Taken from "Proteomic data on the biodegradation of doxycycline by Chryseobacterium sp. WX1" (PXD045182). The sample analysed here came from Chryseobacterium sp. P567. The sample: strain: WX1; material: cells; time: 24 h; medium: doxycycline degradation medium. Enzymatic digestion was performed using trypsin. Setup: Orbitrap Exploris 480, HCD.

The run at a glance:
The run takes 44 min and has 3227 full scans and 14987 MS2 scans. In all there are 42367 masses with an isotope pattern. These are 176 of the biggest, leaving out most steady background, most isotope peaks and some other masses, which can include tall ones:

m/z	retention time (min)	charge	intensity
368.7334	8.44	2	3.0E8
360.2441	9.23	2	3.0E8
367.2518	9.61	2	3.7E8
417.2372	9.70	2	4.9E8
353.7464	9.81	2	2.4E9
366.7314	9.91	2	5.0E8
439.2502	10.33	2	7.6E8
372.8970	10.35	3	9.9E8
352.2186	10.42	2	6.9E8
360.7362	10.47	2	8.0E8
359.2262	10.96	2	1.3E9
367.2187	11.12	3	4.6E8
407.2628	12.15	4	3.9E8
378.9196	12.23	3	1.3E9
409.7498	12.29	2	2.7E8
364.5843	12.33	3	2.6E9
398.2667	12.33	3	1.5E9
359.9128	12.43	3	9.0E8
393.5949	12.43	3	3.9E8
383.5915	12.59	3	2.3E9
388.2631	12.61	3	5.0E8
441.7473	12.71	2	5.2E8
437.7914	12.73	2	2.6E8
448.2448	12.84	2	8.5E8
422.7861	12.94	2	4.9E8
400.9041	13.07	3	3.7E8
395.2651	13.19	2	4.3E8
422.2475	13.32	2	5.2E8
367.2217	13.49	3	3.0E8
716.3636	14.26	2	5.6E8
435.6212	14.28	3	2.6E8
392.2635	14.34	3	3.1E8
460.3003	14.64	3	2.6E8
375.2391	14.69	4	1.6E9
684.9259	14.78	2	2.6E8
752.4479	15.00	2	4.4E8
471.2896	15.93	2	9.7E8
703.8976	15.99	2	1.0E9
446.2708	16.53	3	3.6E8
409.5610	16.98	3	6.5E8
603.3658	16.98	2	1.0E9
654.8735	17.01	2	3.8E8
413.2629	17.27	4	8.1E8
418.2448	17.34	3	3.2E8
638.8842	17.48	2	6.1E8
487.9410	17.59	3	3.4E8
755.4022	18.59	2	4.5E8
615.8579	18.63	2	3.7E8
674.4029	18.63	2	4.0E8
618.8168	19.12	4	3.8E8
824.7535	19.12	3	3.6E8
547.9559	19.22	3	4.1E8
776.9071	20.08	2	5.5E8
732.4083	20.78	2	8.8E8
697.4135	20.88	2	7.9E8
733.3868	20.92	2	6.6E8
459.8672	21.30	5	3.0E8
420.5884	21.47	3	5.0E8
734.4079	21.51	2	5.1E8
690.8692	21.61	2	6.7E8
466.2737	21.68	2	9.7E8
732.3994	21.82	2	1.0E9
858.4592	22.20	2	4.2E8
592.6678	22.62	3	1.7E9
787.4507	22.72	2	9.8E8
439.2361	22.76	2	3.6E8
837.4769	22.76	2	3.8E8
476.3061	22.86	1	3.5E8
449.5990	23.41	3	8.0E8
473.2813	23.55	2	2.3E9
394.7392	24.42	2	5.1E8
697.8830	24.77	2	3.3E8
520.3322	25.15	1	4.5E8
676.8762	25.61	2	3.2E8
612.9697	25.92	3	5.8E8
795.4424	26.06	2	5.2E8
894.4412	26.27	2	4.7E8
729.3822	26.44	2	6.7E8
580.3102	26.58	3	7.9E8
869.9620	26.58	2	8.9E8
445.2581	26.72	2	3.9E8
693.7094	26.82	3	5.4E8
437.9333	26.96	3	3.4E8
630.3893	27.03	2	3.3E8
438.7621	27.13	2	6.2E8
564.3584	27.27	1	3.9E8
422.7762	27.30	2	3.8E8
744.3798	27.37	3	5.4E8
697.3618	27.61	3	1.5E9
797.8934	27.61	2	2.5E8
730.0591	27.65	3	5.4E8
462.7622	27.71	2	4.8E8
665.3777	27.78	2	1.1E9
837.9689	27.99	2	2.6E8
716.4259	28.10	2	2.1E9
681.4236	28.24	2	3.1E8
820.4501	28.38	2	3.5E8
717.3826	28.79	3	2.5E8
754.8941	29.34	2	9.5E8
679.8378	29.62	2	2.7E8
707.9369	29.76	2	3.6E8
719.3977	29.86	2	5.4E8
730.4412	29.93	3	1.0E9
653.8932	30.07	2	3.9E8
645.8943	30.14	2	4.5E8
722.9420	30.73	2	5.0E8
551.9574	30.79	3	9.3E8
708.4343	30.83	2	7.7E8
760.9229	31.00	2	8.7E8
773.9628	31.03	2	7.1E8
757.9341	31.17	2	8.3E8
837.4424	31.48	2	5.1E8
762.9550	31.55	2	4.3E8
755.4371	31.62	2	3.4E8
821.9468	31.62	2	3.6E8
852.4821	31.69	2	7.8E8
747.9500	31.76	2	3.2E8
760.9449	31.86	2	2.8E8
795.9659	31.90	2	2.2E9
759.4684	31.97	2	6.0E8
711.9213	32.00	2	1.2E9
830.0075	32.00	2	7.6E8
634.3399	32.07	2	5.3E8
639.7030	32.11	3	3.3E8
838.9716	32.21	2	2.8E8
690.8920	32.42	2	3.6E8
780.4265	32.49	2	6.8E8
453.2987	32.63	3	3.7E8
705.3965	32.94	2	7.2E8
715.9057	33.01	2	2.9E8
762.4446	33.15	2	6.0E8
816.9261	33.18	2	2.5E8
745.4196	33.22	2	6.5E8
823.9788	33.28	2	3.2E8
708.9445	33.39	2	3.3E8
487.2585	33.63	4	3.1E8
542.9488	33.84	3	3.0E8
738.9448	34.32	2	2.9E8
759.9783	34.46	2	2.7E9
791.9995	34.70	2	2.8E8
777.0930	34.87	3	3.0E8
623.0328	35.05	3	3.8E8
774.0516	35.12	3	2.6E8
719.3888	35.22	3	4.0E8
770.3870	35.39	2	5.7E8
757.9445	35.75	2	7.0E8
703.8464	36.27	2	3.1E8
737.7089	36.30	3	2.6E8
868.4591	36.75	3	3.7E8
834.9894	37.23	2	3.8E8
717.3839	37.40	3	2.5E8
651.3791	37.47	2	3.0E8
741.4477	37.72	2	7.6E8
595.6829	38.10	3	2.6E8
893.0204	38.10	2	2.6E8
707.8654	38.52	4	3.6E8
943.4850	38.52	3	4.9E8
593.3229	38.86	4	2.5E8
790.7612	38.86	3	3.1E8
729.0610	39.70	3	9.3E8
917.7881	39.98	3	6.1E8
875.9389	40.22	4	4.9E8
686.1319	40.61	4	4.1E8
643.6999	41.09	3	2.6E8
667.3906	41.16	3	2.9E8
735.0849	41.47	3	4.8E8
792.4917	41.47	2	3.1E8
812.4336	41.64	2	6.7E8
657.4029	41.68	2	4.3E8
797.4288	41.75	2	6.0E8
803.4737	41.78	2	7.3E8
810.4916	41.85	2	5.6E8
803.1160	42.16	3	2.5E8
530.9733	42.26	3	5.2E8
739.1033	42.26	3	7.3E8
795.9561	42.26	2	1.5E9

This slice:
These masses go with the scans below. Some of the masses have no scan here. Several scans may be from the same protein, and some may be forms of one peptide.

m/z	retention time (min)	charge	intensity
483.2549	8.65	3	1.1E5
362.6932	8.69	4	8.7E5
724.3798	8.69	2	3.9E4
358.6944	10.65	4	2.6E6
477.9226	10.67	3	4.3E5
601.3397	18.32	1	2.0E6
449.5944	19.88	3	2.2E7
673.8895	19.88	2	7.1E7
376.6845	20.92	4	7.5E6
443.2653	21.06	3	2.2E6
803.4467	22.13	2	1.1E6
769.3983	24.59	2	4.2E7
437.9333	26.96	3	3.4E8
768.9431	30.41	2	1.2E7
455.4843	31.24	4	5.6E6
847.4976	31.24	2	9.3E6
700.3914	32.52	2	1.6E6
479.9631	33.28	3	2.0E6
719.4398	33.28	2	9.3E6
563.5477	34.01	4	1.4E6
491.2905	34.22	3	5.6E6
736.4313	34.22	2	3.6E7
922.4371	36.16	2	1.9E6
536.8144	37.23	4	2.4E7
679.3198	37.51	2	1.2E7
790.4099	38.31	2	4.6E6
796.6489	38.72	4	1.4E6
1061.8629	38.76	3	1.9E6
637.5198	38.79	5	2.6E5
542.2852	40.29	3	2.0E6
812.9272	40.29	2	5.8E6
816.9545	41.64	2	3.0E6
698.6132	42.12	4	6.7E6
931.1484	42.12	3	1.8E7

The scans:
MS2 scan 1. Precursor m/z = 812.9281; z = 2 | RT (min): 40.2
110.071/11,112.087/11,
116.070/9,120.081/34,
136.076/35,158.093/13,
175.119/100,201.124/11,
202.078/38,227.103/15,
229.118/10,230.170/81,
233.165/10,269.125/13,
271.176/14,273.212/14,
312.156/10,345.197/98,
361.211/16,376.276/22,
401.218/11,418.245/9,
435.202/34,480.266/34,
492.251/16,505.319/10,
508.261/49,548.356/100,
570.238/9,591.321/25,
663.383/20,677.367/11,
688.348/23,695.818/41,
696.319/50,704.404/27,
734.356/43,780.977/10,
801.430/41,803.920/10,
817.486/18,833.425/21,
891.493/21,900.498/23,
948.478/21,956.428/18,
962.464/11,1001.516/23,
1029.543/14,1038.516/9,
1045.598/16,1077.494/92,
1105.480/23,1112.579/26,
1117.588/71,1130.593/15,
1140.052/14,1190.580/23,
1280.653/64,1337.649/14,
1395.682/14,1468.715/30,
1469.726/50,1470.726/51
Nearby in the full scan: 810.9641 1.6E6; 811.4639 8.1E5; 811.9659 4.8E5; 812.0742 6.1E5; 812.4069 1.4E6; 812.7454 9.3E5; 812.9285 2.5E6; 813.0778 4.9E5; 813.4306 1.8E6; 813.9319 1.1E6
Ion assignments:
- 175.119: y1 +R
- 548.356: y4 +LFI
- 663.383: y5 +D
- 891.493: y7 +VE
- 1117.588: y9 +PE
- 1280.653: y10 +Y
- 345.197: b1 +[+229.1629]-D
- 508.261: b2 +Y
- 734.356: b4 +PE
- 833.425: b5 +V
- 962.464: b6 +E
- 1077.494: b7 +D
- 1190.580: b8 +L
- 1337.649: b9 +F
- 158.093: y1-17
- 271.176: y2-17
- 418.245: y3-17
- 480.266: a2
- 803.920: precursor-18^2
- 201.124: int(EV-28)
- 227.103: int(PE)
- 229.118: int(EV)
- 570.238: int(PEVED)
- 112.087: Imm-R-17
- 120.081: Imm-F
- 136.076: Imm-Y
- 230.170: cleaved tag
Candidates, best first: {"[+229.1629]-DYPEVEDLFIR": 0.99}
From: GNAT family N-acetyltransferase (EU348_10545, A0A411DMJ9, Chryseobacterium indologenes)

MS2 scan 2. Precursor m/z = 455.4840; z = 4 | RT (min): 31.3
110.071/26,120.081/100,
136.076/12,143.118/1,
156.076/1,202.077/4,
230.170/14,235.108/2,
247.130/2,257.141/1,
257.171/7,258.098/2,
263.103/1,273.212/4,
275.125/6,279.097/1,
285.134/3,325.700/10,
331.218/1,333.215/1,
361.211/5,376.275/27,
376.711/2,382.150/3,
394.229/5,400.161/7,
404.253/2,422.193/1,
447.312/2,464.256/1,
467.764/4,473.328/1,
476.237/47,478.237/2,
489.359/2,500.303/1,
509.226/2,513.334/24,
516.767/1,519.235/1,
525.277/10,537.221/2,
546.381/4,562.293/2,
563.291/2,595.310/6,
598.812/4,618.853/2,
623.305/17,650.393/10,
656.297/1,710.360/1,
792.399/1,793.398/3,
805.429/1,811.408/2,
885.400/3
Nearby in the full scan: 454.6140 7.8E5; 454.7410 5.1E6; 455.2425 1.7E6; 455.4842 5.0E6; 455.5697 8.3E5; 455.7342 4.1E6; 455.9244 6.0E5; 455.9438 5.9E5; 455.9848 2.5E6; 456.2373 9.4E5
Ion assignments:
- 376.275: y1 +K[+229.1629]
- 513.334: y2 +H
- 257.171: y2^2
- 650.393: y3 +H
- 325.700: y3^2
- 394.229: y4^2 +H
- 467.764: y5^2 +F
- 525.277: y6^2 +D
- 598.812: y7^2 +F
- 361.211: b1 +[+229.1629]-M
- 476.237: b2 +D
- 623.305: b3 +F
- 885.400: b5 +FD
- 516.767: y6-17^2
- 333.215: a1
- 595.310: a3
- 235.108: int(DF-28)
- 247.130: int(HH-28)
- 257.141: int(FH-28)
- 263.103: int(DF)
- 275.125: int(HH)
- 285.134: int(FH)
- 400.161: int(DFH)
- 422.193: int(FHH)
- 537.221: int(DFHH)
- 110.071: Imm-H
- 120.081: Imm-F
- 230.170: cleaved tag
Candidates, best first: {"[+229.1629]-MDFFDFHHHK[+229.1629]": 0.99}
From: TatD DNase family protein (SAMN05421785_103229, A0A1N7MHM3, Chryseobacterium gambrini)

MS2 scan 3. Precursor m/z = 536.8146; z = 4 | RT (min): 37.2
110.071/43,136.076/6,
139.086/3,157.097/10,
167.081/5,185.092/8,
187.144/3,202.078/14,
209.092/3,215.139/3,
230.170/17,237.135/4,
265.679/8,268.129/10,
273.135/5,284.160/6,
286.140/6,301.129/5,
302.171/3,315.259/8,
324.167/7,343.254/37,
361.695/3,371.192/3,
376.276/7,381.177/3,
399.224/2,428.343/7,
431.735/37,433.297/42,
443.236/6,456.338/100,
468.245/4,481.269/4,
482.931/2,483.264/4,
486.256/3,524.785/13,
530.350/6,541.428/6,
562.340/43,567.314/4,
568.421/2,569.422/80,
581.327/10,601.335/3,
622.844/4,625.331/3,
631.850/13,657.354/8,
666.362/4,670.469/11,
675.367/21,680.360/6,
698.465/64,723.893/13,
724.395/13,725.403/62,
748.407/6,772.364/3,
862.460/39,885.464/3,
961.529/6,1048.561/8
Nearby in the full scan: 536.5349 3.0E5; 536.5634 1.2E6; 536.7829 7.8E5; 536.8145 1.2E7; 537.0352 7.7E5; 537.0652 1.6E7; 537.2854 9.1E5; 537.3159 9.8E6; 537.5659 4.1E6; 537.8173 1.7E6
Ion assignments: no ion series assigned
Candidates, best first: no reliable match

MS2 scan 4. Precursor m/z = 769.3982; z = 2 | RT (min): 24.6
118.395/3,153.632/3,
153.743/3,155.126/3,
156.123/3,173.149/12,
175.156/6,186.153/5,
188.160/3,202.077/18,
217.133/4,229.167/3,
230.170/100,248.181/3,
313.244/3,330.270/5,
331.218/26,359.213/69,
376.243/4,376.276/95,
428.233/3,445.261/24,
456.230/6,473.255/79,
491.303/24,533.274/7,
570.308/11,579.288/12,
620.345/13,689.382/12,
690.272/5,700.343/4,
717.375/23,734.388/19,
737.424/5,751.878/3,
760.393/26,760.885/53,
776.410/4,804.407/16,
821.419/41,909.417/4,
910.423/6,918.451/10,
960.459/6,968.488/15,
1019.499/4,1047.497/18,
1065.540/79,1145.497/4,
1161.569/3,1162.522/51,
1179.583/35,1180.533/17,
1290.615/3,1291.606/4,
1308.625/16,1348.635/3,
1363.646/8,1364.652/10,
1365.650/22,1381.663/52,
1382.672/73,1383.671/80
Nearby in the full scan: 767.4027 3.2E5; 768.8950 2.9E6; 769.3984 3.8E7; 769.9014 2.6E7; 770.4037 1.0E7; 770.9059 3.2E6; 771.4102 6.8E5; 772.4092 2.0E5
Ion assignments:
- 376.276: y1 +K[+229.1629]
- 491.303: y2 +D
- 620.345: y3 +E
- 734.388: y4 +N
- 821.419: y5 +S
- 968.488: y6 +F
- 1065.540: y7 +P
- 533.274: y7^2
- 1179.583: y8 +N
- 359.213: b1 +[+229.1629]-E
- 473.255: b2 +N
- 570.308: b3 +P
- 717.375: b4 +F
- 804.407: b5 +S
- 918.451: b6 +N
- 1047.497: b7 +E
- 1162.522: b8 +D
- 1161.569: y8-18
- 456.230: b2-17
- 700.343: b4-17
- 1145.497: b8-17
- 331.218: a1
- 445.261: a2
- 689.382: a4
- 776.410: a5
- 1019.499: a7
- 760.393: precursor-18^2
- 760.885: precursor-17^2
- 690.272: int(PFSNED)
- 230.170: cleaved tag
Candidates, best first: {"[+229.1629]-ENPFSNEDK[+229.1629]": 0.99}
From: GNAT family N-acetyltransferase (EU348_10545, A0A411DMJ9, Chryseobacterium indologenes)

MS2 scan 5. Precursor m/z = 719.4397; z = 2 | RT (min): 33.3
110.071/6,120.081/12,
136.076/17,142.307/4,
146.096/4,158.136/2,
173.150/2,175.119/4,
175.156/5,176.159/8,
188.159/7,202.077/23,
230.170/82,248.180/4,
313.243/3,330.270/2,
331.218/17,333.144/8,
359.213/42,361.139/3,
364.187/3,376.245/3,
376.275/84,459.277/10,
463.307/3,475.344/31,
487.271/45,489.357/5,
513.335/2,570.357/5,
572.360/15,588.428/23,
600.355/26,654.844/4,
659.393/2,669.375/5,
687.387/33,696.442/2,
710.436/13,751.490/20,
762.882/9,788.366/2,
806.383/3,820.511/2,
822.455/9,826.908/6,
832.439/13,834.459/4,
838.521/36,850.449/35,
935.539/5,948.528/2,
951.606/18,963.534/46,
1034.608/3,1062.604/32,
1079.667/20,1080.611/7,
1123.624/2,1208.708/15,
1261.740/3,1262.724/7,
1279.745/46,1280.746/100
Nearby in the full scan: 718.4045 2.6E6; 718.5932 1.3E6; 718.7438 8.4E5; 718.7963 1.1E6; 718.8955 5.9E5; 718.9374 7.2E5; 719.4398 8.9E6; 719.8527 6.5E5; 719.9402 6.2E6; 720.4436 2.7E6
Ion assignments:
- 376.275: y1 +K[+229.1629]
- 475.344: y2 +V
- 588.428: y3 +L
- 751.490: y4 +Y
- 376.245: y4^2
- 838.521: y5 +S
- 951.606: y6 +L
- 1079.667: y7 +Q
- 359.213: b1 +[+229.1629]-E
- 487.271: b2 +Q
- 600.355: b3 +L
- 687.387: b4 +S
- 850.449: b5 +Y
- 963.534: b6 +L
- 1062.604: b7 +V
- 820.511: y5-18
- 669.375: b4-18
- 832.439: b5-18
- 331.218: a1
- 459.277: a2
- 572.360: a3
- 659.393: a4
- 822.455: a5
- 935.539: a6
- 1034.608: a7
- 710.436: precursor-18^2
- 364.187: int(LSY)
- 136.076: Imm-Y
- 230.170: cleaved tag
Candidates, best first: {"[+229.1629]-EQLSYLVK[+229.1629]": 0.98}
From: Alpha-mannosidase (EU348_02070, A0A411DI65, Chryseobacterium indologenes)

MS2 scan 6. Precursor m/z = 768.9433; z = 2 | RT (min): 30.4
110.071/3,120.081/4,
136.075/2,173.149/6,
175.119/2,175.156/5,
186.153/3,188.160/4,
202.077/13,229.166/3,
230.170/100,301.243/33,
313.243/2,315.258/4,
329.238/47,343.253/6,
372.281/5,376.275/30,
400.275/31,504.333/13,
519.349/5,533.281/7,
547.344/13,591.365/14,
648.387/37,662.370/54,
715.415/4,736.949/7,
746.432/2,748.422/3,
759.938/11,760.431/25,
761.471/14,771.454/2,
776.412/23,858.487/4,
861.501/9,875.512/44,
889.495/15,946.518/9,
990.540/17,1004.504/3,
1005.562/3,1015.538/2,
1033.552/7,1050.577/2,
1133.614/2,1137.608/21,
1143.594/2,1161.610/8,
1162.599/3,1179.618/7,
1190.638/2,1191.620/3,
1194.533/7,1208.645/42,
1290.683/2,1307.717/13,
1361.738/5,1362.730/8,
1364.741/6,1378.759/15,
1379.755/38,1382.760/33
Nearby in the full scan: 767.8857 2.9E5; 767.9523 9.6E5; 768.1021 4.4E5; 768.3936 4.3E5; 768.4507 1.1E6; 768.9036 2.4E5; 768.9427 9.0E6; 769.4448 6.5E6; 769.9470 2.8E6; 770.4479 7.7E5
Ion assignments:
- 376.275: y1 +K[+229.1629]
- 504.333: y2 +Q
- 591.365: y3 +S
- 648.387: y4 +G
- 761.471: y5 +L
- 875.512: y6 +N
- 990.540: y7 +D
- 1137.608: y8 +F
- 1208.645: y9 +A
- 329.238: b1 +[+229.1629]-V
- 400.275: b2 +A
- 547.344: b3 +F
- 662.370: b4 +D
- 776.412: b5 +N
- 889.495: b6 +L
- 946.518: b7 +G
- 1033.552: b8 +S
- 1161.610: b9 +Q
- 858.487: y6-17
- 1190.638: y9-18
- 1191.620: y9-17
- 1015.538: b8-18
- 1143.594: b9-18
- 301.243: a1
- 372.281: a2
- 519.349: a3
- 748.422: a5
- 861.501: a6
- 1005.562: a8
- 1133.614: a9
- 759.938: precursor-18^2
- 760.431: precursor-17^2
- 120.081: Imm-F
- 230.170: cleaved tag
Candidates, best first: {"[+229.1629]-VAFDNLGSQK[+229.1629]": 0.99}
From: N-acetyltransferase (EG352_08130, A0AAD1DUU6, Chryseobacterium indologenes)

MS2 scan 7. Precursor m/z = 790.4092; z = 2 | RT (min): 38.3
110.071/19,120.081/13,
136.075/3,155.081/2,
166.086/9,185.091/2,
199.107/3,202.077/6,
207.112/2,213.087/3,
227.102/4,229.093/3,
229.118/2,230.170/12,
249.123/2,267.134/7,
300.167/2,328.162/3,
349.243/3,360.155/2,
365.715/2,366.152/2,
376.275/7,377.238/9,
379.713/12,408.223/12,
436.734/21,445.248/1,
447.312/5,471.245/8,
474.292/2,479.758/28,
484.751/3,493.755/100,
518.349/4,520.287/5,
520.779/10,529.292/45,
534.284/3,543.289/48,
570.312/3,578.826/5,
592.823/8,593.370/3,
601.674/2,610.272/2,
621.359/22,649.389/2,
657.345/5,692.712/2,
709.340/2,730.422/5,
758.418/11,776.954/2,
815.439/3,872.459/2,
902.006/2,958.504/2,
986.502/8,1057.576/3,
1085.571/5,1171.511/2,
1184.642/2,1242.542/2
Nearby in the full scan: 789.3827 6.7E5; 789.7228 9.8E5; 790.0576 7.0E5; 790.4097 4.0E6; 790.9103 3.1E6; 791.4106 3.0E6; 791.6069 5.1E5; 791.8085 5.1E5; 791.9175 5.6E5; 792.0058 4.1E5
Ion assignments:
- 166.086: y1 +F
- 267.134: y2 +T
- 377.238: b1 +[+229.1629]-F
- 474.292: b2 +P
- 621.359: b3 +F
- 758.418: b4 +H
- 815.439: b5 +G
- 872.459: b6 +G
- 436.734: b6^2
- 986.502: b7 +N
- 493.755: b7^2
- 1085.571: b8 +V
- 543.289: b8^2
- 1184.642: b9 +V
- 592.823: b9^2
- 657.345: b10^2 +E
- 249.123: y2-18
- 484.751: b7-18^2
- 534.284: b8-18^2
- 349.243: a1
- 593.370: a3
- 730.422: a4
- 958.504: a7
- 1057.576: a8
- 229.093: int(GGN)
- 229.118: int(VE)
- 328.162: int(GGNV)
- 366.152: int(HGGN)
- 610.272: int(PFHGGN)
- 110.071: Imm-H
- 120.081: Imm-F
- 230.170: cleaved tag
Candidates, best first: {"[+229.1629]-FPFHGGNVVETF": 0.99}
From: NADPH-dependent oxidoreductase (EG352_00150, A0AAD0YQ75, Chryseobacterium indologenes)

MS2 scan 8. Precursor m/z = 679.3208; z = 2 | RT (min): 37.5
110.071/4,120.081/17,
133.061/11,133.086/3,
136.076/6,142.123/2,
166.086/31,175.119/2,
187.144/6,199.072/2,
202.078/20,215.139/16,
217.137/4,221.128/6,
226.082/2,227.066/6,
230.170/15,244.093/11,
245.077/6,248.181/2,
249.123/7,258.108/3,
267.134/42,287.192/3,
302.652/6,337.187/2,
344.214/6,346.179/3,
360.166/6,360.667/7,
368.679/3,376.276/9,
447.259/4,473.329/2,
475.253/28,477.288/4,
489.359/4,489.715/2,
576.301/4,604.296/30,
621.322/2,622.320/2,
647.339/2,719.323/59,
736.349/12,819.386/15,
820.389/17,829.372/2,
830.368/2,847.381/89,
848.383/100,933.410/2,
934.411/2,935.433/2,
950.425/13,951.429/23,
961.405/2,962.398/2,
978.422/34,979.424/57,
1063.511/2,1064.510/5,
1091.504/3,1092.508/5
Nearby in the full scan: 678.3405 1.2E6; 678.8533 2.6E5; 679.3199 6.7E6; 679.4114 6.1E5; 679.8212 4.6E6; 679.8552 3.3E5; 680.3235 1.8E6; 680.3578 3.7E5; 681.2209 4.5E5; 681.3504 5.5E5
Ion assignments:
- 166.086: y1 +F
- 267.134: y2 +T
- 287.192: b1 +[+229.1629]-G
- 344.214: b2 +G
- 475.253: b3 +M
- 604.296: b4 +E
- 719.323: b5 +D
- 847.381: b6 +Q
- 978.422: b7 +M
- 1091.504: b8 +I
- 249.123: y2-18
- 829.372: b6-18
- 447.259: a3
- 576.301: a4
- 819.386: a6
- 950.425: a7
- 1063.511: a8
- 187.144: int(IT-28)
- 215.139: int(IT)
- 227.066: int(ED-18)
- 244.093: int(DQ)
- 245.077: int(ED)
- 346.179: int(MIT)
- 120.081: Imm-F
- 230.170: cleaved tag
Candidates, best first: {"[+229.1629]-GGMEDQMITF": 0.99}
From: DUF937 domain-containing protein (EU348_08315, A0A411DLC9, Chryseobacterium indologenes)

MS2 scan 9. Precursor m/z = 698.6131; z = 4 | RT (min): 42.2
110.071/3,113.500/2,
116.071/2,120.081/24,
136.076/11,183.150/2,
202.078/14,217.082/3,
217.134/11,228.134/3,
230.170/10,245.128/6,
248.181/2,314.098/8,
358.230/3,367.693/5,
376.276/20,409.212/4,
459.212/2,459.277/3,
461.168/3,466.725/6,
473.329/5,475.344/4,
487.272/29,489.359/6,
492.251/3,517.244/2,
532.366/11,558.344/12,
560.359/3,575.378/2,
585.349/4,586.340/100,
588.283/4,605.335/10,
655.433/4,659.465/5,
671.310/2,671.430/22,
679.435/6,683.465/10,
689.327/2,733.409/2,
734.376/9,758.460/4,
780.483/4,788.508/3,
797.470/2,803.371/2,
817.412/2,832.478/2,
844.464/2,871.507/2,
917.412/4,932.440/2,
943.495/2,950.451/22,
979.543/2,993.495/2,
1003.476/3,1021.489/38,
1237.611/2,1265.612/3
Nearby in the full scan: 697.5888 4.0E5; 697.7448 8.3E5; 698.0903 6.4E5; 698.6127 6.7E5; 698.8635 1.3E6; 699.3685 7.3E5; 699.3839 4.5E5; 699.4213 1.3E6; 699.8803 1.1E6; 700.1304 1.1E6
Ion assignments:
- 376.276: y1 +K[+229.1629]
- 475.344: y2 +V
- 532.366: y3 +G
- 679.435: y4 +F
- 780.483: y5 +T
- 517.244: b3 +[+229.1629]-DGD
- 588.283: b4 +A
- 689.327: b5 +T
- 803.371: b6 +N
- 917.412: b7 +N
- 671.310: b5-18
- 120.081: Imm-F
- 136.076: Imm-Y
- 230.170: cleaved tag
Candidates, best first: {"[+229.1629]-DGDATNNYNFGLNLSSVTFGVK[+229.1629]": 0.90}
From: Porin family protein (EU348_02495, A0A411DI92, Chryseobacterium indologenes)

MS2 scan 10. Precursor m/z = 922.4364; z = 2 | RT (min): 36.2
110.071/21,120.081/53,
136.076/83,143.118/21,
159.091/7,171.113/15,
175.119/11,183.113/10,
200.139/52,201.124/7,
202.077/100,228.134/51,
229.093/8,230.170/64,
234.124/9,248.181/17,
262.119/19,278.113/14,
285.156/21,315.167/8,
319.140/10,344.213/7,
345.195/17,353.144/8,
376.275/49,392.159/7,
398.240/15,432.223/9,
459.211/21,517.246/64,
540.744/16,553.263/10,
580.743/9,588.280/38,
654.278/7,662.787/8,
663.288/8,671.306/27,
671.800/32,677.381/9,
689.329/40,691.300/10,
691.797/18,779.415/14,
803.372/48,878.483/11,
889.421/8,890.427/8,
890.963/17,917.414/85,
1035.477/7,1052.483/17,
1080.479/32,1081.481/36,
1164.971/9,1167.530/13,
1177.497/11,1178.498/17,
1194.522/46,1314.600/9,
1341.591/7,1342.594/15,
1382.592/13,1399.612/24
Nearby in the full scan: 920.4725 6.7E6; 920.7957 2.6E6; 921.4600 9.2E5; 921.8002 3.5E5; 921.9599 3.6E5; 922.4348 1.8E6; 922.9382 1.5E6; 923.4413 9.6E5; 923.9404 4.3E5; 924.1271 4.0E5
Against scan 9, the neutral mass is about 947.57 Da lighter. The peaks in common include that scan's b3, b4, b5, b6 and b7.
Ion assignments:
- 345.195: b1 +[+229.1629]-D
- 517.246: b3 +GD
- 588.280: b4 +A
- 689.329: b5 +T
- 803.372: b6 +N
- 917.414: b7 +N
- 1080.479: b8 +Y
- 1194.522: b9 +N
- 1341.591: b10 +F
- 201.124: y2-18
- 315.167: y3-18
- 1177.497: b9-17
- 889.421: a7
- 1052.483: a8
- 285.156: int(GLN)
- 319.140: int(NFG)
- 392.159: int(NNY)
- 398.240: int(GLNL)
- 432.223: int(NFGL)
- 120.081: Imm-F
- 136.076: Imm-Y
- 230.170: cleaved tag
- 890.427: a7 13C
- 1081.481: b8 13C
Candidates, best first: {"[+229.1629]-DGDATNNYNFGLNLS": 0.99}
From: Porin family protein (EU348_02495, A0A411DI92, Chryseobacterium indologenes)

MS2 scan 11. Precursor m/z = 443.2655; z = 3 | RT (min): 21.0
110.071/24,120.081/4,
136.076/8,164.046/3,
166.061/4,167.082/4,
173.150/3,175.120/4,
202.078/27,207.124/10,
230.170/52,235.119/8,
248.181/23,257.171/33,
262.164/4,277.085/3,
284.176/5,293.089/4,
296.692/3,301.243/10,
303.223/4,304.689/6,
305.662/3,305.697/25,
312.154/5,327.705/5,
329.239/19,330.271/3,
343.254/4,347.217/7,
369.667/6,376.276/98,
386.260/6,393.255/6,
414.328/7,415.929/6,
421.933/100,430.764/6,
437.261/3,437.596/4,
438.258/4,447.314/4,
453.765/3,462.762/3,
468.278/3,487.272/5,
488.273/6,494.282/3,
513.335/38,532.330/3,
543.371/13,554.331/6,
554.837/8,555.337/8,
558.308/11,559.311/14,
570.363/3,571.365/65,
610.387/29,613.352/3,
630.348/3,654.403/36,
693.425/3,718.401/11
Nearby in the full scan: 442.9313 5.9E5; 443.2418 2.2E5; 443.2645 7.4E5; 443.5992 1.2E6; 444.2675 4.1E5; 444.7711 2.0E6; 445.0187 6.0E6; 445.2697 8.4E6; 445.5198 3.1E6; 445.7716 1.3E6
Ion assignments:
- 376.276: y1 +K[+229.1629]
- 513.335: y2 +H
- 257.171: y2^2
- 610.387: y3 +P
- 305.697: y3^2
- 329.239: b1 +[+229.1629]-V
- 571.365: b3 +IE
- 718.401: b4 +M[+15.9949]
- 693.425: y4-64
- 654.403: b4-64
- 301.243: a1
- 414.328: a2
- 543.371: a3
- 421.933: precursor-64^3
- 437.261: precursor-18^3
- 207.124: int(PH-28)
- 235.119: int(PH)
- 277.085: int(EM[+15.9949])
- 110.071: Imm-H
- 230.170: cleaved tag
- 437.596: precursor-18^3 13C
Candidates, best first: {"[+229.1629]-VIEM[+15.9949]PHK[+229.1629]": 0.90}
From: GNAT family N-acetyltransferase (EU348_10545, A0A411DMJ9, Chryseobacterium indologenes)

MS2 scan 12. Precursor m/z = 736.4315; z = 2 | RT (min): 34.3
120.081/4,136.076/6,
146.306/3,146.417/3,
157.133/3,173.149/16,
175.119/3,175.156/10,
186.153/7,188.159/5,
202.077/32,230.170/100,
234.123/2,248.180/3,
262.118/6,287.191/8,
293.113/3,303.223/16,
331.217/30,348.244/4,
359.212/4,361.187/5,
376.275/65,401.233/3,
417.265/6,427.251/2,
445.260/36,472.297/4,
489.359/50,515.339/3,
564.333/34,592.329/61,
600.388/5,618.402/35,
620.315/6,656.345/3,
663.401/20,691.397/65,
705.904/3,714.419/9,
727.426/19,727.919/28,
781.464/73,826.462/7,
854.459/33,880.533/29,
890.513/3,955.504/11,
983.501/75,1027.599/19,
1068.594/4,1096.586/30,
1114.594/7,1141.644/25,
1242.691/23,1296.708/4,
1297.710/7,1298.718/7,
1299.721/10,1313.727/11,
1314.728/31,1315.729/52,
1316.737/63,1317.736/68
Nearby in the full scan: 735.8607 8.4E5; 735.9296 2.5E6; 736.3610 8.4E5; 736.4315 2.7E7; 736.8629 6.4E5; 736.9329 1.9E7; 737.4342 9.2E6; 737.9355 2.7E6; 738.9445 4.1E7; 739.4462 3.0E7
Ion assignments:
- 376.275: y1 +K[+229.1629]
- 489.359: y2 +I
- 618.402: y3 +E
- 781.464: y4 +Y
- 880.533: y5 +V
- 1027.599: y6 +F
- 1141.644: y7 +N
- 331.217: b1 +[+229.1629]-T
- 445.260: b2 +N
- 592.329: b3 +F
- 691.397: b4 +V
- 854.459: b5 +Y
- 983.501: b6 +E
- 1096.586: b7 +I
- 600.388: y3-18
- 427.251: b2-18
- 303.223: a1
- 417.265: a2
- 564.333: a3
- 663.401: a4
- 826.462: a5
- 955.504: a6
- 1068.594: a7
- 727.426: precursor-18^2
- 727.919: precursor-17^2
- 234.123: int(NF-28)
- 262.118: int(NF)
- 293.113: int(YE)
- 361.187: int(NFV)
- 120.081: Imm-F
- 136.076: Imm-Y
- 230.170: cleaved tag
Candidates, best first: {"[+229.1629]-TNFVYEIK[+229.1629]": 0.99}
From: N-acetyltransferase (EG352_00555, A0AAD0YQC6, Chryseobacterium indologenes)

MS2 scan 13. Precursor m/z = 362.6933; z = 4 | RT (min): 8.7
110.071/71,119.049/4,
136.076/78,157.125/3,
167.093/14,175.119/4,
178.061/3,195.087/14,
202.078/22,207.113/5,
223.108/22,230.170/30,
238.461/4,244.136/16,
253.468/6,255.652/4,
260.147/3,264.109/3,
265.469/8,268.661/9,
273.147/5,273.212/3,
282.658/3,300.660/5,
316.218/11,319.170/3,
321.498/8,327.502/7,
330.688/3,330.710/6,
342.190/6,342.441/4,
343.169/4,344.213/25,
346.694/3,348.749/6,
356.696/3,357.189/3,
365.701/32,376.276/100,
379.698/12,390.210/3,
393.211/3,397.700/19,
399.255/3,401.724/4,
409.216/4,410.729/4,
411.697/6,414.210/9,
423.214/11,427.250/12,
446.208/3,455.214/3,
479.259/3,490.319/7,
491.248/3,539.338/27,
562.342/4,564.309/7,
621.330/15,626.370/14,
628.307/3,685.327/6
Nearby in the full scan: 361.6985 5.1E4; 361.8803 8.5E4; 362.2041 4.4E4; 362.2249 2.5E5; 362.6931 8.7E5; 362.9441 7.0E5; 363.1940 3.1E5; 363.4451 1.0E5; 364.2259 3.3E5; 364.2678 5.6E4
Ion assignments:
- 376.276: y1 +K[+229.1629]
- 539.338: y2 +Y
- 626.370: y3 +S
- 410.729: y5^2 +GH
- 479.259: y6^2 +H
- 344.213: b1 +[+229.1629]-N
- 491.248: b2 +M[+15.9949]
- 628.307: b3 +H
- 685.327: b4 +G
- 343.169: b4^2
- 411.697: b5^2 +H
- 455.214: b6^2 +S
- 401.724: y5-18^2
- 427.250: b2-64
- 564.309: b3-64
- 621.330: b4-64
- 446.208: b6-18^2
- 316.218: a1
- 346.694: precursor-64^4
- 167.093: int(HG-28)
- 195.087: int(HG)
- 110.071: Imm-H
- 136.076: Imm-Y
- 230.170: cleaved tag
Candidates, best first: {"[+229.1629]-NM[+15.9949]HGHSYK[+229.1629]": 0.99}
From: 6-carboxy-5,6,7,8-tetrahydropterin synthase (EG352_10965, A0A5R9PNX5, Chryseobacterium indologenes)

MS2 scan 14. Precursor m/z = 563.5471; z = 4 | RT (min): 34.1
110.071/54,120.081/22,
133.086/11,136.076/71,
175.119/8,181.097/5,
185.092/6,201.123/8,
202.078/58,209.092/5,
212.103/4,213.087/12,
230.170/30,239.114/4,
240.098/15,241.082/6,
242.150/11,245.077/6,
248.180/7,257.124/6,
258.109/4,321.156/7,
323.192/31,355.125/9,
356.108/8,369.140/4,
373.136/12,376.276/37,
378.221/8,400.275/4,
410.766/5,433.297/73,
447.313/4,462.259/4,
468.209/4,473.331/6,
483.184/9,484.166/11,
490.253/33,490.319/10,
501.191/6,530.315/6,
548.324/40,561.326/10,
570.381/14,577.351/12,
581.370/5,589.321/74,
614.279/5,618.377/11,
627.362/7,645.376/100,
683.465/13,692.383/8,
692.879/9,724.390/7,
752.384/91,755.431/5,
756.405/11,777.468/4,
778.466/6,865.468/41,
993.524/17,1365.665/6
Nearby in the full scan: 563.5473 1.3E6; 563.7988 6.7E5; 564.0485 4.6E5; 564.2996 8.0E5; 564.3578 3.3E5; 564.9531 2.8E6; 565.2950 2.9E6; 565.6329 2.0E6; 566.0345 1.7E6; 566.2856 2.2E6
Ion assignments:
- 376.276: y1 +K[+229.1629]
- 433.297: y2 +G
- 548.324: y3 +D
- 645.376: y4 +P
- 323.192: y4^2
- 490.253: b2 +[+229.1629]-ME
- 589.321: b3 +V
- 752.384: b4 +Y
- 865.468: b5 +L
- 993.524: b6 +Q
- 1365.665: b9 +QED
- 530.315: y3-18
- 627.362: y4-18
- 755.431: y5-18
- 756.405: y5-17
- 462.259: a2
- 561.326: a3
- 724.390: a4
- 185.092: int(PD-28)
- 213.087: int(PD)
- 240.098: int(QE-18)
- 242.150: int(LQ)
- 245.077: int(ED)
- 257.124: int(QQ)
- 258.109: int(QE)
- 355.125: int(QED-18)
- 373.136: int(QED)
- 501.191: int(QQED)
- 136.076: Imm-Y
- 230.170: cleaved tag
Candidates, best first: {"[+229.1629]-MEVYLQQEDLQPDGK[+229.1629]": 0.50, "[+229.1629]-MEVYLQQEDIQPDGK[+229.1629]": 0.50}
Mass alone cannot separate the I and L versions.
From: M20/M25/M40 family metallo-hydrolase (EG352_01665, A0AAD0YSE7, Chryseobacterium indologenes)

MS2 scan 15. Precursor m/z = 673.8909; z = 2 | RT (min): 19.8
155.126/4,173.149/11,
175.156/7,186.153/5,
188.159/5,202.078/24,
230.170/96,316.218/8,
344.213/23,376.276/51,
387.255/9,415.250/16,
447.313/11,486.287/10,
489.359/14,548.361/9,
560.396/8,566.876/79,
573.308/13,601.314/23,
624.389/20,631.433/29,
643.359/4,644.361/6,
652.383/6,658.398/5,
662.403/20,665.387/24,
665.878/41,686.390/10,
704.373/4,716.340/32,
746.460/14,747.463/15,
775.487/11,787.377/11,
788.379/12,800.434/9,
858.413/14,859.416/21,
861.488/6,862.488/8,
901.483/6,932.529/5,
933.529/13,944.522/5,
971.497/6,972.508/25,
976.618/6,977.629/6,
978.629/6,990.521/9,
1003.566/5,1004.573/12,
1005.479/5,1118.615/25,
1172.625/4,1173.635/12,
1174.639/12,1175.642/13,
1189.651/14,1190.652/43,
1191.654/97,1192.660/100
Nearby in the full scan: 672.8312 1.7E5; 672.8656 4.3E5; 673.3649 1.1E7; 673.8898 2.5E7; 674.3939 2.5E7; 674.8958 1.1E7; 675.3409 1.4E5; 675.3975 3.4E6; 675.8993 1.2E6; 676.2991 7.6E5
Ion assignments:
- 376.276: y1 +K[+229.1629]
- 489.359: y2 +L
- 560.396: y3 +A
- 631.433: y4 +A
- 316.218: y4^2
- 746.460: y5 +D
- 861.488: y6 +D
- 932.529: y7 +A
- 1003.566: y8 +A
- 344.213: b1 +[+229.1629]-N
- 415.250: b2 +A
- 486.287: b3 +A
- 601.314: b4 +D
- 716.340: b5 +D
- 787.377: b6 +A
- 858.413: b7 +A
- 971.497: b8 +L
- 387.255: a2
- 230.170: cleaved tag
- 788.379: b6 13C
Candidates, best first: {"[+229.1629]-NAADDAALK[+229.1629]": 0.90}
From: DUF937 domain-containing protein (EU348_08315, A0A411DLC9, Chryseobacterium indologenes)

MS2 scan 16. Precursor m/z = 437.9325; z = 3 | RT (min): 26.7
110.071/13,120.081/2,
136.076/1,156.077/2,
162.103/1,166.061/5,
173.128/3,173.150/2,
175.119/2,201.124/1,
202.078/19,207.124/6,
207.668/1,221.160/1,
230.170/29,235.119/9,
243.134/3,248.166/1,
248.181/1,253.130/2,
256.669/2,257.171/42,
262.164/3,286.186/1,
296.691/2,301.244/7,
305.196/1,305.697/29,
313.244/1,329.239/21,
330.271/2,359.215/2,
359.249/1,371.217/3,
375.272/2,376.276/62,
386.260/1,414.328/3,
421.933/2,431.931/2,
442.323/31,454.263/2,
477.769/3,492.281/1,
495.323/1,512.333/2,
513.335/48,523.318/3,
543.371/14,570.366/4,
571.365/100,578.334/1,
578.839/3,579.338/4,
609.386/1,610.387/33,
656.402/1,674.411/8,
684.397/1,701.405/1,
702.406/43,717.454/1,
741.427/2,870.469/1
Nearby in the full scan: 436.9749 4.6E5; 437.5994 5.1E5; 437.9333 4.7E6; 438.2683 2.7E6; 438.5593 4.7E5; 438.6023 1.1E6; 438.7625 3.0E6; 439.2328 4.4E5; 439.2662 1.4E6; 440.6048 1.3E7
Against scan 11, this peptide measures about 16.00 Da lighter. Shared peaks include scan 11's b1, b3, y1, y2, y2^2, y3 and y3^2. Moved by the same mass: that scan's b4 to 702.406.
Ion assignments:
- 376.276: y1 +K[+229.1629]
- 513.335: y2 +H
- 257.171: y2^2
- 610.387: y3 +P
- 305.697: y3^2
- 741.427: y4 +M
- 371.217: y4^2
- 870.469: y5 +E
- 492.281: y6^2 +I
- 329.239: b1 +[+229.1629]-V
- 442.323: b2 +I
- 571.365: b3 +E
- 702.406: b4 +M
- 359.249: y1-17
- 495.323: y2-18
- 684.397: b4-18
- 301.244: a1
- 414.328: a2
- 543.371: a3
- 674.411: a4
- 431.931: precursor-18^3
- 656.402: precursor^2
- 207.124: int(PH-28)
- 235.119: int(PH)
- 243.134: int(IE)
- 110.071: Imm-H
- 230.170: cleaved tag
Candidates, best first: {"[+229.1629]-VIEMPHK[+229.1629]": 0.99}
From: GNAT family N-acetyltransferase (EU348_10545, A0A411DMJ9, Chryseobacterium indologenes)

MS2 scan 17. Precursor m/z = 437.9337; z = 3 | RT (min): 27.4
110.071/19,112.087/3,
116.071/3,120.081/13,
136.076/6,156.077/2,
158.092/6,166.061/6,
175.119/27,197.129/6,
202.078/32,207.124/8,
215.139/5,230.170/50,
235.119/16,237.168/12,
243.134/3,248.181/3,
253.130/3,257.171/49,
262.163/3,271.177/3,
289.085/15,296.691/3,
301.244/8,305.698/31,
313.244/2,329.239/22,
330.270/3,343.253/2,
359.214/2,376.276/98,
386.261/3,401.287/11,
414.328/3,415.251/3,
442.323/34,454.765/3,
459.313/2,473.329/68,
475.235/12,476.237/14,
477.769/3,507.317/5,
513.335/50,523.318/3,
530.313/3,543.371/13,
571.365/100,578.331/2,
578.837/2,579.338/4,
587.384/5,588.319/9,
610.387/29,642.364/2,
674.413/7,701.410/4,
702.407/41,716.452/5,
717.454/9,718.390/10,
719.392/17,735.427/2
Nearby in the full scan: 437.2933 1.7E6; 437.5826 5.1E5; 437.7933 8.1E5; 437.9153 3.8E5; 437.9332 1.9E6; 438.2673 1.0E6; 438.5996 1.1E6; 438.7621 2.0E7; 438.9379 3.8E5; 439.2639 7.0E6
Same precursor as scan 16. The peaks in common include that scan's b2, b3, b4, y1, y2, y2^2, y3 and y3^2.
Ion assignments:
- 376.276: y1 +K[+229.1629]
- 513.335: y2 +H
- 257.171: y2^2
- 610.387: y3 +P
- 305.698: y3^2
- 329.239: b1 +[+229.1629]-V
- 442.323: b2 +I
- 571.365: b3 +E
- 702.407: b4 +M
- 301.244: a1
- 414.328: a2
- 543.371: a3
- 674.413: a4
- 207.124: int(PH-28)
- 215.139: int(IE-28)
- 235.119: int(PH)
- 243.134: int(IE)
- 110.071: Imm-H
- 230.170: cleaved tag
Candidates, best first: {"[+229.1629]-VIEMPHK[+229.1629]": 0.98}
From: GNAT family N-acetyltransferase (EU348_10545, A0A411DMJ9, Chryseobacterium indologenes)

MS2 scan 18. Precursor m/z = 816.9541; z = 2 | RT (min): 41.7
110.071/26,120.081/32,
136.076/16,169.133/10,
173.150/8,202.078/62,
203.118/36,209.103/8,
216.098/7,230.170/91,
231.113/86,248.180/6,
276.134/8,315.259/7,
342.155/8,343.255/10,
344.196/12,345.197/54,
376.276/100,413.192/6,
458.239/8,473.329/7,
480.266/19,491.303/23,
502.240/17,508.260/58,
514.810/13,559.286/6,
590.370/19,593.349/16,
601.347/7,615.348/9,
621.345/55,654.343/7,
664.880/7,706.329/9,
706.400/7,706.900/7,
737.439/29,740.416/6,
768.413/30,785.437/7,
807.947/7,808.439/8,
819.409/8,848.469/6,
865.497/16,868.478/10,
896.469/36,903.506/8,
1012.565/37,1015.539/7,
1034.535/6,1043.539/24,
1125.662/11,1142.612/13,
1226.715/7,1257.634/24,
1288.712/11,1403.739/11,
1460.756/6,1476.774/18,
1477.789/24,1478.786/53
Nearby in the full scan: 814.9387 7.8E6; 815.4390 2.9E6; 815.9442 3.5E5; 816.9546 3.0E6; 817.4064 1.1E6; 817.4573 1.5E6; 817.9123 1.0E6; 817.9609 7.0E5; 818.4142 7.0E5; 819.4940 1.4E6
Ion assignments:
- 376.276: y1 +K[+229.1629]
- 491.303: y2 +D
- 590.370: y3 +V
- 737.439: y4 +F
- 865.497: y5 +Q
- 1012.565: y6 +F
- 1288.712: y8 +YI
- 345.197: b1 +[+229.1629]-D
- 508.260: b2 +Y
- 621.345: b3 +I
- 768.413: b4 +F
- 896.469: b5 +Q
- 1043.539: b6 +F
- 1142.612: b7 +V
- 1257.634: b8 +D
- 848.469: y5-17
- 480.266: a2
- 593.349: a3
- 740.416: a4
- 868.478: a5
- 1015.539: a6
- 807.947: precursor-18^2
- 808.439: precursor-17^2
- 276.134: int(FQ)
- 120.081: Imm-F
- 136.076: Imm-Y
- 230.170: cleaved tag
Candidates, best first: {"[+229.1629]-DYIFQFVDK[+229.1629]": 0.99}
From: N-acetyltransferase (EG352_00555, A0AAD0YQC6, Chryseobacterium indologenes)

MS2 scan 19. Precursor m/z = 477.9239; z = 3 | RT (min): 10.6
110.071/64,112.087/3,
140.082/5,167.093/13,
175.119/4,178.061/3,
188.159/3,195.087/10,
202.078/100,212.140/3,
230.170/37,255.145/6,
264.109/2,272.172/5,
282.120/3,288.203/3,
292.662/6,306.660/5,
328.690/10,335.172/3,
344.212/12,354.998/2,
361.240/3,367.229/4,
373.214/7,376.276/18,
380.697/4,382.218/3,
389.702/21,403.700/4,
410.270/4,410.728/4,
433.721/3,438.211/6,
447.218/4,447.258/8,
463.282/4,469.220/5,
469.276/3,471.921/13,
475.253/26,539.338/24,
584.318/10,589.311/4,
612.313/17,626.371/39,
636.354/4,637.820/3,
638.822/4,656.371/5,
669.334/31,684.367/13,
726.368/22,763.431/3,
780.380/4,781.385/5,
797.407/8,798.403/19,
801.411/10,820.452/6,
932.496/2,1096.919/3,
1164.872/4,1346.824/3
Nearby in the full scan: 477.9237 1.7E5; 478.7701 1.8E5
Against scan 13, this peptide measures about 15.99 Da lighter. Shared peaks include that scan's b1, y1, y2, y3 and y5^2. Moved by the same mass, divided by the ion's charge: that scan's b2 to 475.253, b3 to 612.313, b4 to 669.334, b4^2 to 335.172, b5^2 to 403.700.
Ion assignments:
- 376.276: y1 +K[+229.1629]
- 539.338: y2 +Y
- 626.371: y3 +S
- 763.431: y4 +H
- 382.218: y4^2
- 820.452: y5 +G
- 410.728: y5^2
- 344.212: b1 +[+229.1629]-N
- 475.253: b2 +M
- 612.313: b3 +H
- 306.660: b3^2
- 669.334: b4 +G
- 335.172: b4^2
- 403.700: b5^2 +H
- 447.218: b6^2 +S
- 373.214: y4-18^2
- 438.211: b6-18^2
- 447.258: a2
- 584.318: a3
- 471.921: precursor-18^3
- 167.093: int(HG-28)
- 195.087: int(HG)
- 264.109: int(GHS-18)
- 282.120: int(GHS)
- 110.071: Imm-H
- 230.170: cleaved tag
Candidates, best first: {"[+229.1629]-NMHGHSYK[+229.1629]": 0.99}
From: 6-carboxy-5,6,7,8-tetrahydropterin synthase (EG352_10965, A0A5R9PNX5, Chryseobacterium indologenes)

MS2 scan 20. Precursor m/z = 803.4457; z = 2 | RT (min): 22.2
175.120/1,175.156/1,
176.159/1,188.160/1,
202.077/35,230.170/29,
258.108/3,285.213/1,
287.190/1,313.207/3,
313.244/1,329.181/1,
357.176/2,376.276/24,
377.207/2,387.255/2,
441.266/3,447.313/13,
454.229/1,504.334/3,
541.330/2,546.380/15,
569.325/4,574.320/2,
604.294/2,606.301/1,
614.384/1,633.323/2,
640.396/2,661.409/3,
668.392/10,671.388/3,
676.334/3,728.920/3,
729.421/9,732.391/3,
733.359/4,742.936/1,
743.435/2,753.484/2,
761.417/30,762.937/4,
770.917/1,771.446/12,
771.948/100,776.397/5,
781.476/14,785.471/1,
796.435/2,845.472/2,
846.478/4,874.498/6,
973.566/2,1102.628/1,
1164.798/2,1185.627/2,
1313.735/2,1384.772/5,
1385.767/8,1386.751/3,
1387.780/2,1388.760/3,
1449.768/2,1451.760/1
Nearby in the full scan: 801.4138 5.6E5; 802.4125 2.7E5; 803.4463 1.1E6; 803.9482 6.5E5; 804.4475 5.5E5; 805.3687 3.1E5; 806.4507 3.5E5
Ion assignments:
- 376.276: y1 +K[+229.1629]
- 504.334: y2 +Q
- 761.417: y4 +PC[+57.0215]
- 874.498: y5 +I
- 973.566: y6 +V
- 377.207: b1 +[+229.1629]-M[+15.9949]
- 633.323: b3 +QQ
- 732.391: b4 +V
- 845.472: b5 +I
- 441.266: b2-64
- 569.325: b3-64
- 668.392: b4-64
- 781.476: b5-64
- 771.446: precursor-64^2
- 230.170: cleaved tag
Candidates, best first: {"[+229.1629]-M[+15.9949]QQVIPC[+57.0215]QK[+229.1629]": 0.99}
From: Periplasmic heavy metal sensor (EU348_19230, A0A411DS53, Chryseobacterium indologenes)

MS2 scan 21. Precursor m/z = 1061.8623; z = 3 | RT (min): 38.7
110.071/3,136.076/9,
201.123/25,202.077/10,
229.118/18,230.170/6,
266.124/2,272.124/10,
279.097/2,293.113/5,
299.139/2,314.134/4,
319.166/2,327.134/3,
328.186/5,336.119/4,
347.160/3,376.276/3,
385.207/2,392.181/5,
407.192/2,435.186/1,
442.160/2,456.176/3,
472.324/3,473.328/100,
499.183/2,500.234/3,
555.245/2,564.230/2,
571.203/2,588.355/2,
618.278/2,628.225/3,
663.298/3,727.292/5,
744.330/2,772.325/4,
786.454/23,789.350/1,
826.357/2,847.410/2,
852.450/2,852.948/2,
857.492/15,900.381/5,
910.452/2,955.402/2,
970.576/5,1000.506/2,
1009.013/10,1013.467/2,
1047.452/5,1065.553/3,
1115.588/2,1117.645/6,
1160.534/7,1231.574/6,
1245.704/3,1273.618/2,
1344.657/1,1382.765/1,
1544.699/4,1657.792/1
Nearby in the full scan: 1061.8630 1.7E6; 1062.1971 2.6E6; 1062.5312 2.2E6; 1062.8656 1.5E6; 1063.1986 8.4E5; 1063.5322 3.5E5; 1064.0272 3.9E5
Ion assignments:
- 376.276: y1 +K[+229.1629]
- 473.328: y2 +P
- 588.355: y3 +D
- 786.454: y5 +PT
- 857.492: y6 +A
- 970.576: y7 +I
- 1117.645: y8 +F
- 1245.704: y9 +Q
- 1382.765: y10 +H
- 852.450: y13^2 +YGT
- 1009.013: y16^2 +PTD
- 1065.553: y17^2 +L
- 229.118: b2 +DI
- 328.186: b3 +V
- 385.207: b4 +G
- 500.234: b5 +D
- 663.298: b6 +Y
- 826.357: b7 +Y
- 955.402: b8 +E
- 1000.506: y16-17^2
- 201.123: a2
- 266.124: int(HQ)
- 272.124: int(VGD)
- 279.097: int(DY)
- 293.113: int(YE)
- 299.139: int(YY-28)
- 314.134: int(PTD)
- 327.134: int(YY)
- 336.119: int(GDY)
- 392.181: int(YEV)
- 435.186: int(VGDY)
- 442.160: int(DYY)
- 456.176: int(YYE)
- 499.183: int(GDYY)
- 555.245: int(YYEV)
- 571.203: int(DYYE)
- 110.071: Imm-H
- 136.076: Imm-Y
- 230.170: cleaved tag
- 852.948: y13^2 13C
Candidates, best first: {"DIVGDYYEVLPTDYGTHQFIAPTDPK[+229.1629]": 0.99}
From: GNAT family N-acetyltransferase (EU348_10545, A0A411DMJ9, Chryseobacterium indologenes)

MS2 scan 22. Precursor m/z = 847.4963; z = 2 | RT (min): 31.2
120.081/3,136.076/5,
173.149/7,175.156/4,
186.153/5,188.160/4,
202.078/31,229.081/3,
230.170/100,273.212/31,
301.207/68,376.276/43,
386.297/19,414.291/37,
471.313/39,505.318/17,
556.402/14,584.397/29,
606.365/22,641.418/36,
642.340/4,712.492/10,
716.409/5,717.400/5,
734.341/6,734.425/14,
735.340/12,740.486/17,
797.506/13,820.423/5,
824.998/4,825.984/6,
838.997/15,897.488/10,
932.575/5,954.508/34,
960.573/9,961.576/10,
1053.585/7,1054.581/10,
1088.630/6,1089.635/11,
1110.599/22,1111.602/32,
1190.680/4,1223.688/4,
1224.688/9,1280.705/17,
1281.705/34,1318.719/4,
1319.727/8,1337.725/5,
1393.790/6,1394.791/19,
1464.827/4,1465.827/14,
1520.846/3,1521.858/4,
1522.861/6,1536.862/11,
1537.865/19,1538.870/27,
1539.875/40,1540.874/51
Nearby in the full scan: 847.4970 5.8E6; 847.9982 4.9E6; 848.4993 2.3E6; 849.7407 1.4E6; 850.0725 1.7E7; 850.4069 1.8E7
Ion assignments:
- 376.276: y1 +K[+229.1629]
- 505.318: y2 +E
- 606.365: y3 +T
- 734.425: y4 +Q
- 897.488: y5 +Y
- 954.508: y6 +G
- 1053.585: y7 +V
- 1110.599: y8 +G
- 1223.688: y9 +L
- 1280.705: y10 +G
- 1393.790: y11 +I
- 301.207: b1 +[+229.1629]-A
- 414.291: b2 +I
- 471.313: b3 +G
- 584.397: b4 +L
- 641.418: b5 +G
- 740.486: b6 +V
- 797.506: b7 +G
- 960.573: b8 +Y
- 1088.630: b9 +Q
- 1318.719: b11 +TE
- 716.409: y4-18
- 717.400: y4-17
- 273.212: a1
- 386.297: a2
- 556.402: a4
- 712.492: a6
- 932.575: a8
- 136.076: Imm-Y
- 230.170: cleaved tag
- 961.576: b8 13C
Candidates, best first: {"[+229.1629]-AIGLGVGYQTEK[+229.1629]": 0.99}
From: Porin family protein (EU348_02495, A0A411DI92, Chryseobacterium indologenes)

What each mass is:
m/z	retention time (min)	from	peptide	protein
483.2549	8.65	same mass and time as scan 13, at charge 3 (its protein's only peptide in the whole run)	[+229.1629]-NM[+15.9949]HGHSYK[+229.1629]	6-carboxy-5,6,7,8-tetrahydropterin synthase (A0A5R9PNX5) (rests on one peptide)
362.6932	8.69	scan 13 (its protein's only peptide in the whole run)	[+229.1629]-NM[+15.9949]HGHSYK[+229.1629]	6-carboxy-5,6,7,8-tetrahydropterin synthase (A0A5R9PNX5) (rests on one peptide)
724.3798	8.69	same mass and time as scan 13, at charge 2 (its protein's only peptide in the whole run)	[+229.1629]-NM[+15.9949]HGHSYK[+229.1629]	6-carboxy-5,6,7,8-tetrahydropterin synthase (A0A5R9PNX5) (rests on one peptide)
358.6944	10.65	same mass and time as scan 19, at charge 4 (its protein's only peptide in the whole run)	[+229.1629]-NMHGHSYK[+229.1629]	6-carboxy-5,6,7,8-tetrahydropterin synthase (A0A5R9PNX5) (rests on one peptide)
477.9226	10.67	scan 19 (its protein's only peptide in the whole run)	[+229.1629]-NMHGHSYK[+229.1629]	6-carboxy-5,6,7,8-tetrahydropterin synthase (A0A5R9PNX5) (rests on one peptide)
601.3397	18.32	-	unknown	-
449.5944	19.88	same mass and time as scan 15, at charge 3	[+229.1629]-NAADDAALK[+229.1629]	DUF937 domain-containing protein (A0A411DLC9)
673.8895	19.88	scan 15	[+229.1629]-NAADDAALK[+229.1629]	DUF937 domain-containing protein (A0A411DLC9)
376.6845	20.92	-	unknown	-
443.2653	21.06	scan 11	[+229.1629]-VIEM[+15.9949]PHK[+229.1629]	GNAT family N-acetyltransferase (A0A411DMJ9)
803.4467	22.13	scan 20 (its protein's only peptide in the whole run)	[+229.1629]-M[+15.9949]QQVIPC[+57.0215]QK[+229.1629]	Periplasmic heavy metal sensor (A0A411DS53) (rests on one peptide)
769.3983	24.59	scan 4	[+229.1629]-ENPFSNEDK[+229.1629]	GNAT family N-acetyltransferase (A0A411DMJ9)
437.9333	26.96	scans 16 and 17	[+229.1629]-VIEMPHK[+229.1629]	GNAT family N-acetyltransferase (A0A411DMJ9)
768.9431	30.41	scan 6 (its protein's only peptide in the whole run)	[+229.1629]-VAFDNLGSQK[+229.1629]	N-acetyltransferase (A0AAD1DUU6) (rests on one peptide)
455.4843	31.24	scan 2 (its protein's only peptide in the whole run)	[+229.1629]-MDFFDFHHHK[+229.1629]	TatD DNase family protein (A0A1N7MHM3) (rests on one peptide)
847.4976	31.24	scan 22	[+229.1629]-AIGLGVGYQTEK[+229.1629]	Porin family protein (A0A411DI92)
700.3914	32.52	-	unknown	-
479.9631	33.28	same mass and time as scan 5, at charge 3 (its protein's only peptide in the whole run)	[+229.1629]-EQLSYLVK[+229.1629]	Alpha-mannosidase (A0A411DI65) (rests on one peptide)
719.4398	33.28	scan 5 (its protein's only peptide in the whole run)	[+229.1629]-EQLSYLVK[+229.1629]	Alpha-mannosidase (A0A411DI65) (rests on one peptide)
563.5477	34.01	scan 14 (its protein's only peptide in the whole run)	[+229.1629]-MEVYLQQEDLQPDGK[+229.1629] (I or L uncertain)	M20/M25/M40 family metallo-hydrolase (A0AAD0YSE7) (rests on one peptide)
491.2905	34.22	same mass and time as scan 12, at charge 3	[+229.1629]-TNFVYEIK[+229.1629]	N-acetyltransferase (A0AAD0YQC6)
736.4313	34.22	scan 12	[+229.1629]-TNFVYEIK[+229.1629]	N-acetyltransferase (A0AAD0YQC6)
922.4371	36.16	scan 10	[+229.1629]-DGDATNNYNFGLNLS	Porin family protein (A0A411DI92)
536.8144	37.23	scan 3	unknown	-
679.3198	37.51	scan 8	[+229.1629]-GGMEDQMITF	DUF937 domain-containing protein (A0A411DLC9)
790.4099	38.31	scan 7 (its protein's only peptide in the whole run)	[+229.1629]-FPFHGGNVVETF	NADPH-dependent oxidoreductase (A0AAD0YQ75) (rests on one peptide)
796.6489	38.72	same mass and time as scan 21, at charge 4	DIVGDYYEVLPTDYGTHQFIAPTDPK[+229.1629]	GNAT family N-acetyltransferase (A0A411DMJ9)
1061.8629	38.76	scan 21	DIVGDYYEVLPTDYGTHQFIAPTDPK[+229.1629]	GNAT family N-acetyltransferase (A0A411DMJ9)
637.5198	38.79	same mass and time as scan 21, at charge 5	DIVGDYYEVLPTDYGTHQFIAPTDPK[+229.1629]	GNAT family N-acetyltransferase (A0A411DMJ9)
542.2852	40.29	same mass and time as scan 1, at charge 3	[+229.1629]-DYPEVEDLFIR	GNAT family N-acetyltransferase (A0A411DMJ9)
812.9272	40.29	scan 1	[+229.1629]-DYPEVEDLFIR	GNAT family N-acetyltransferase (A0A411DMJ9)
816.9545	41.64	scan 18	[+229.1629]-DYIFQFVDK[+229.1629]	N-acetyltransferase (A0AAD0YQC6)
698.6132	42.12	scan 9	[+229.1629]-DGDATNNYNFGLNLSSVTFGVK[+229.1629]	Porin family protein (A0A411DI92)
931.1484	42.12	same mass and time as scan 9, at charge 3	[+229.1629]-DGDATNNYNFGLNLSSVTFGVK[+229.1629]	Porin family protein (A0A411DI92)

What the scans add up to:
- Scans 1, 4, 11, 16, 17 and 21: 4 peptides of GNAT family N-acetyltransferase (EU348_10545, A0A411DMJ9, Chryseobacterium indologenes). These scans cover residues 367-375, 483-493, 690-715 and 764-770 of its 802 residues.
- Scans 8 and 15: 2 peptides of DUF937 domain-containing protein (EU348_08315, A0A411DLC9, Chryseobacterium indologenes). These scans cover residues 303-312 and 320-328 of its 443 residues.
- Scans 9, 10 and 22: 3 peptides of Porin family protein (EU348_02495, A0A411DI92, Chryseobacterium indologenes). These scans cover residues 63-74 and 192-213 of its 218 residues.
- Scans 12 and 18: 2 peptides of N-acetyltransferase (EG352_00555, A0AAD0YQC6, Chryseobacterium indologenes). These scans cover residues 117-125 and 163-170 of its 178 residues.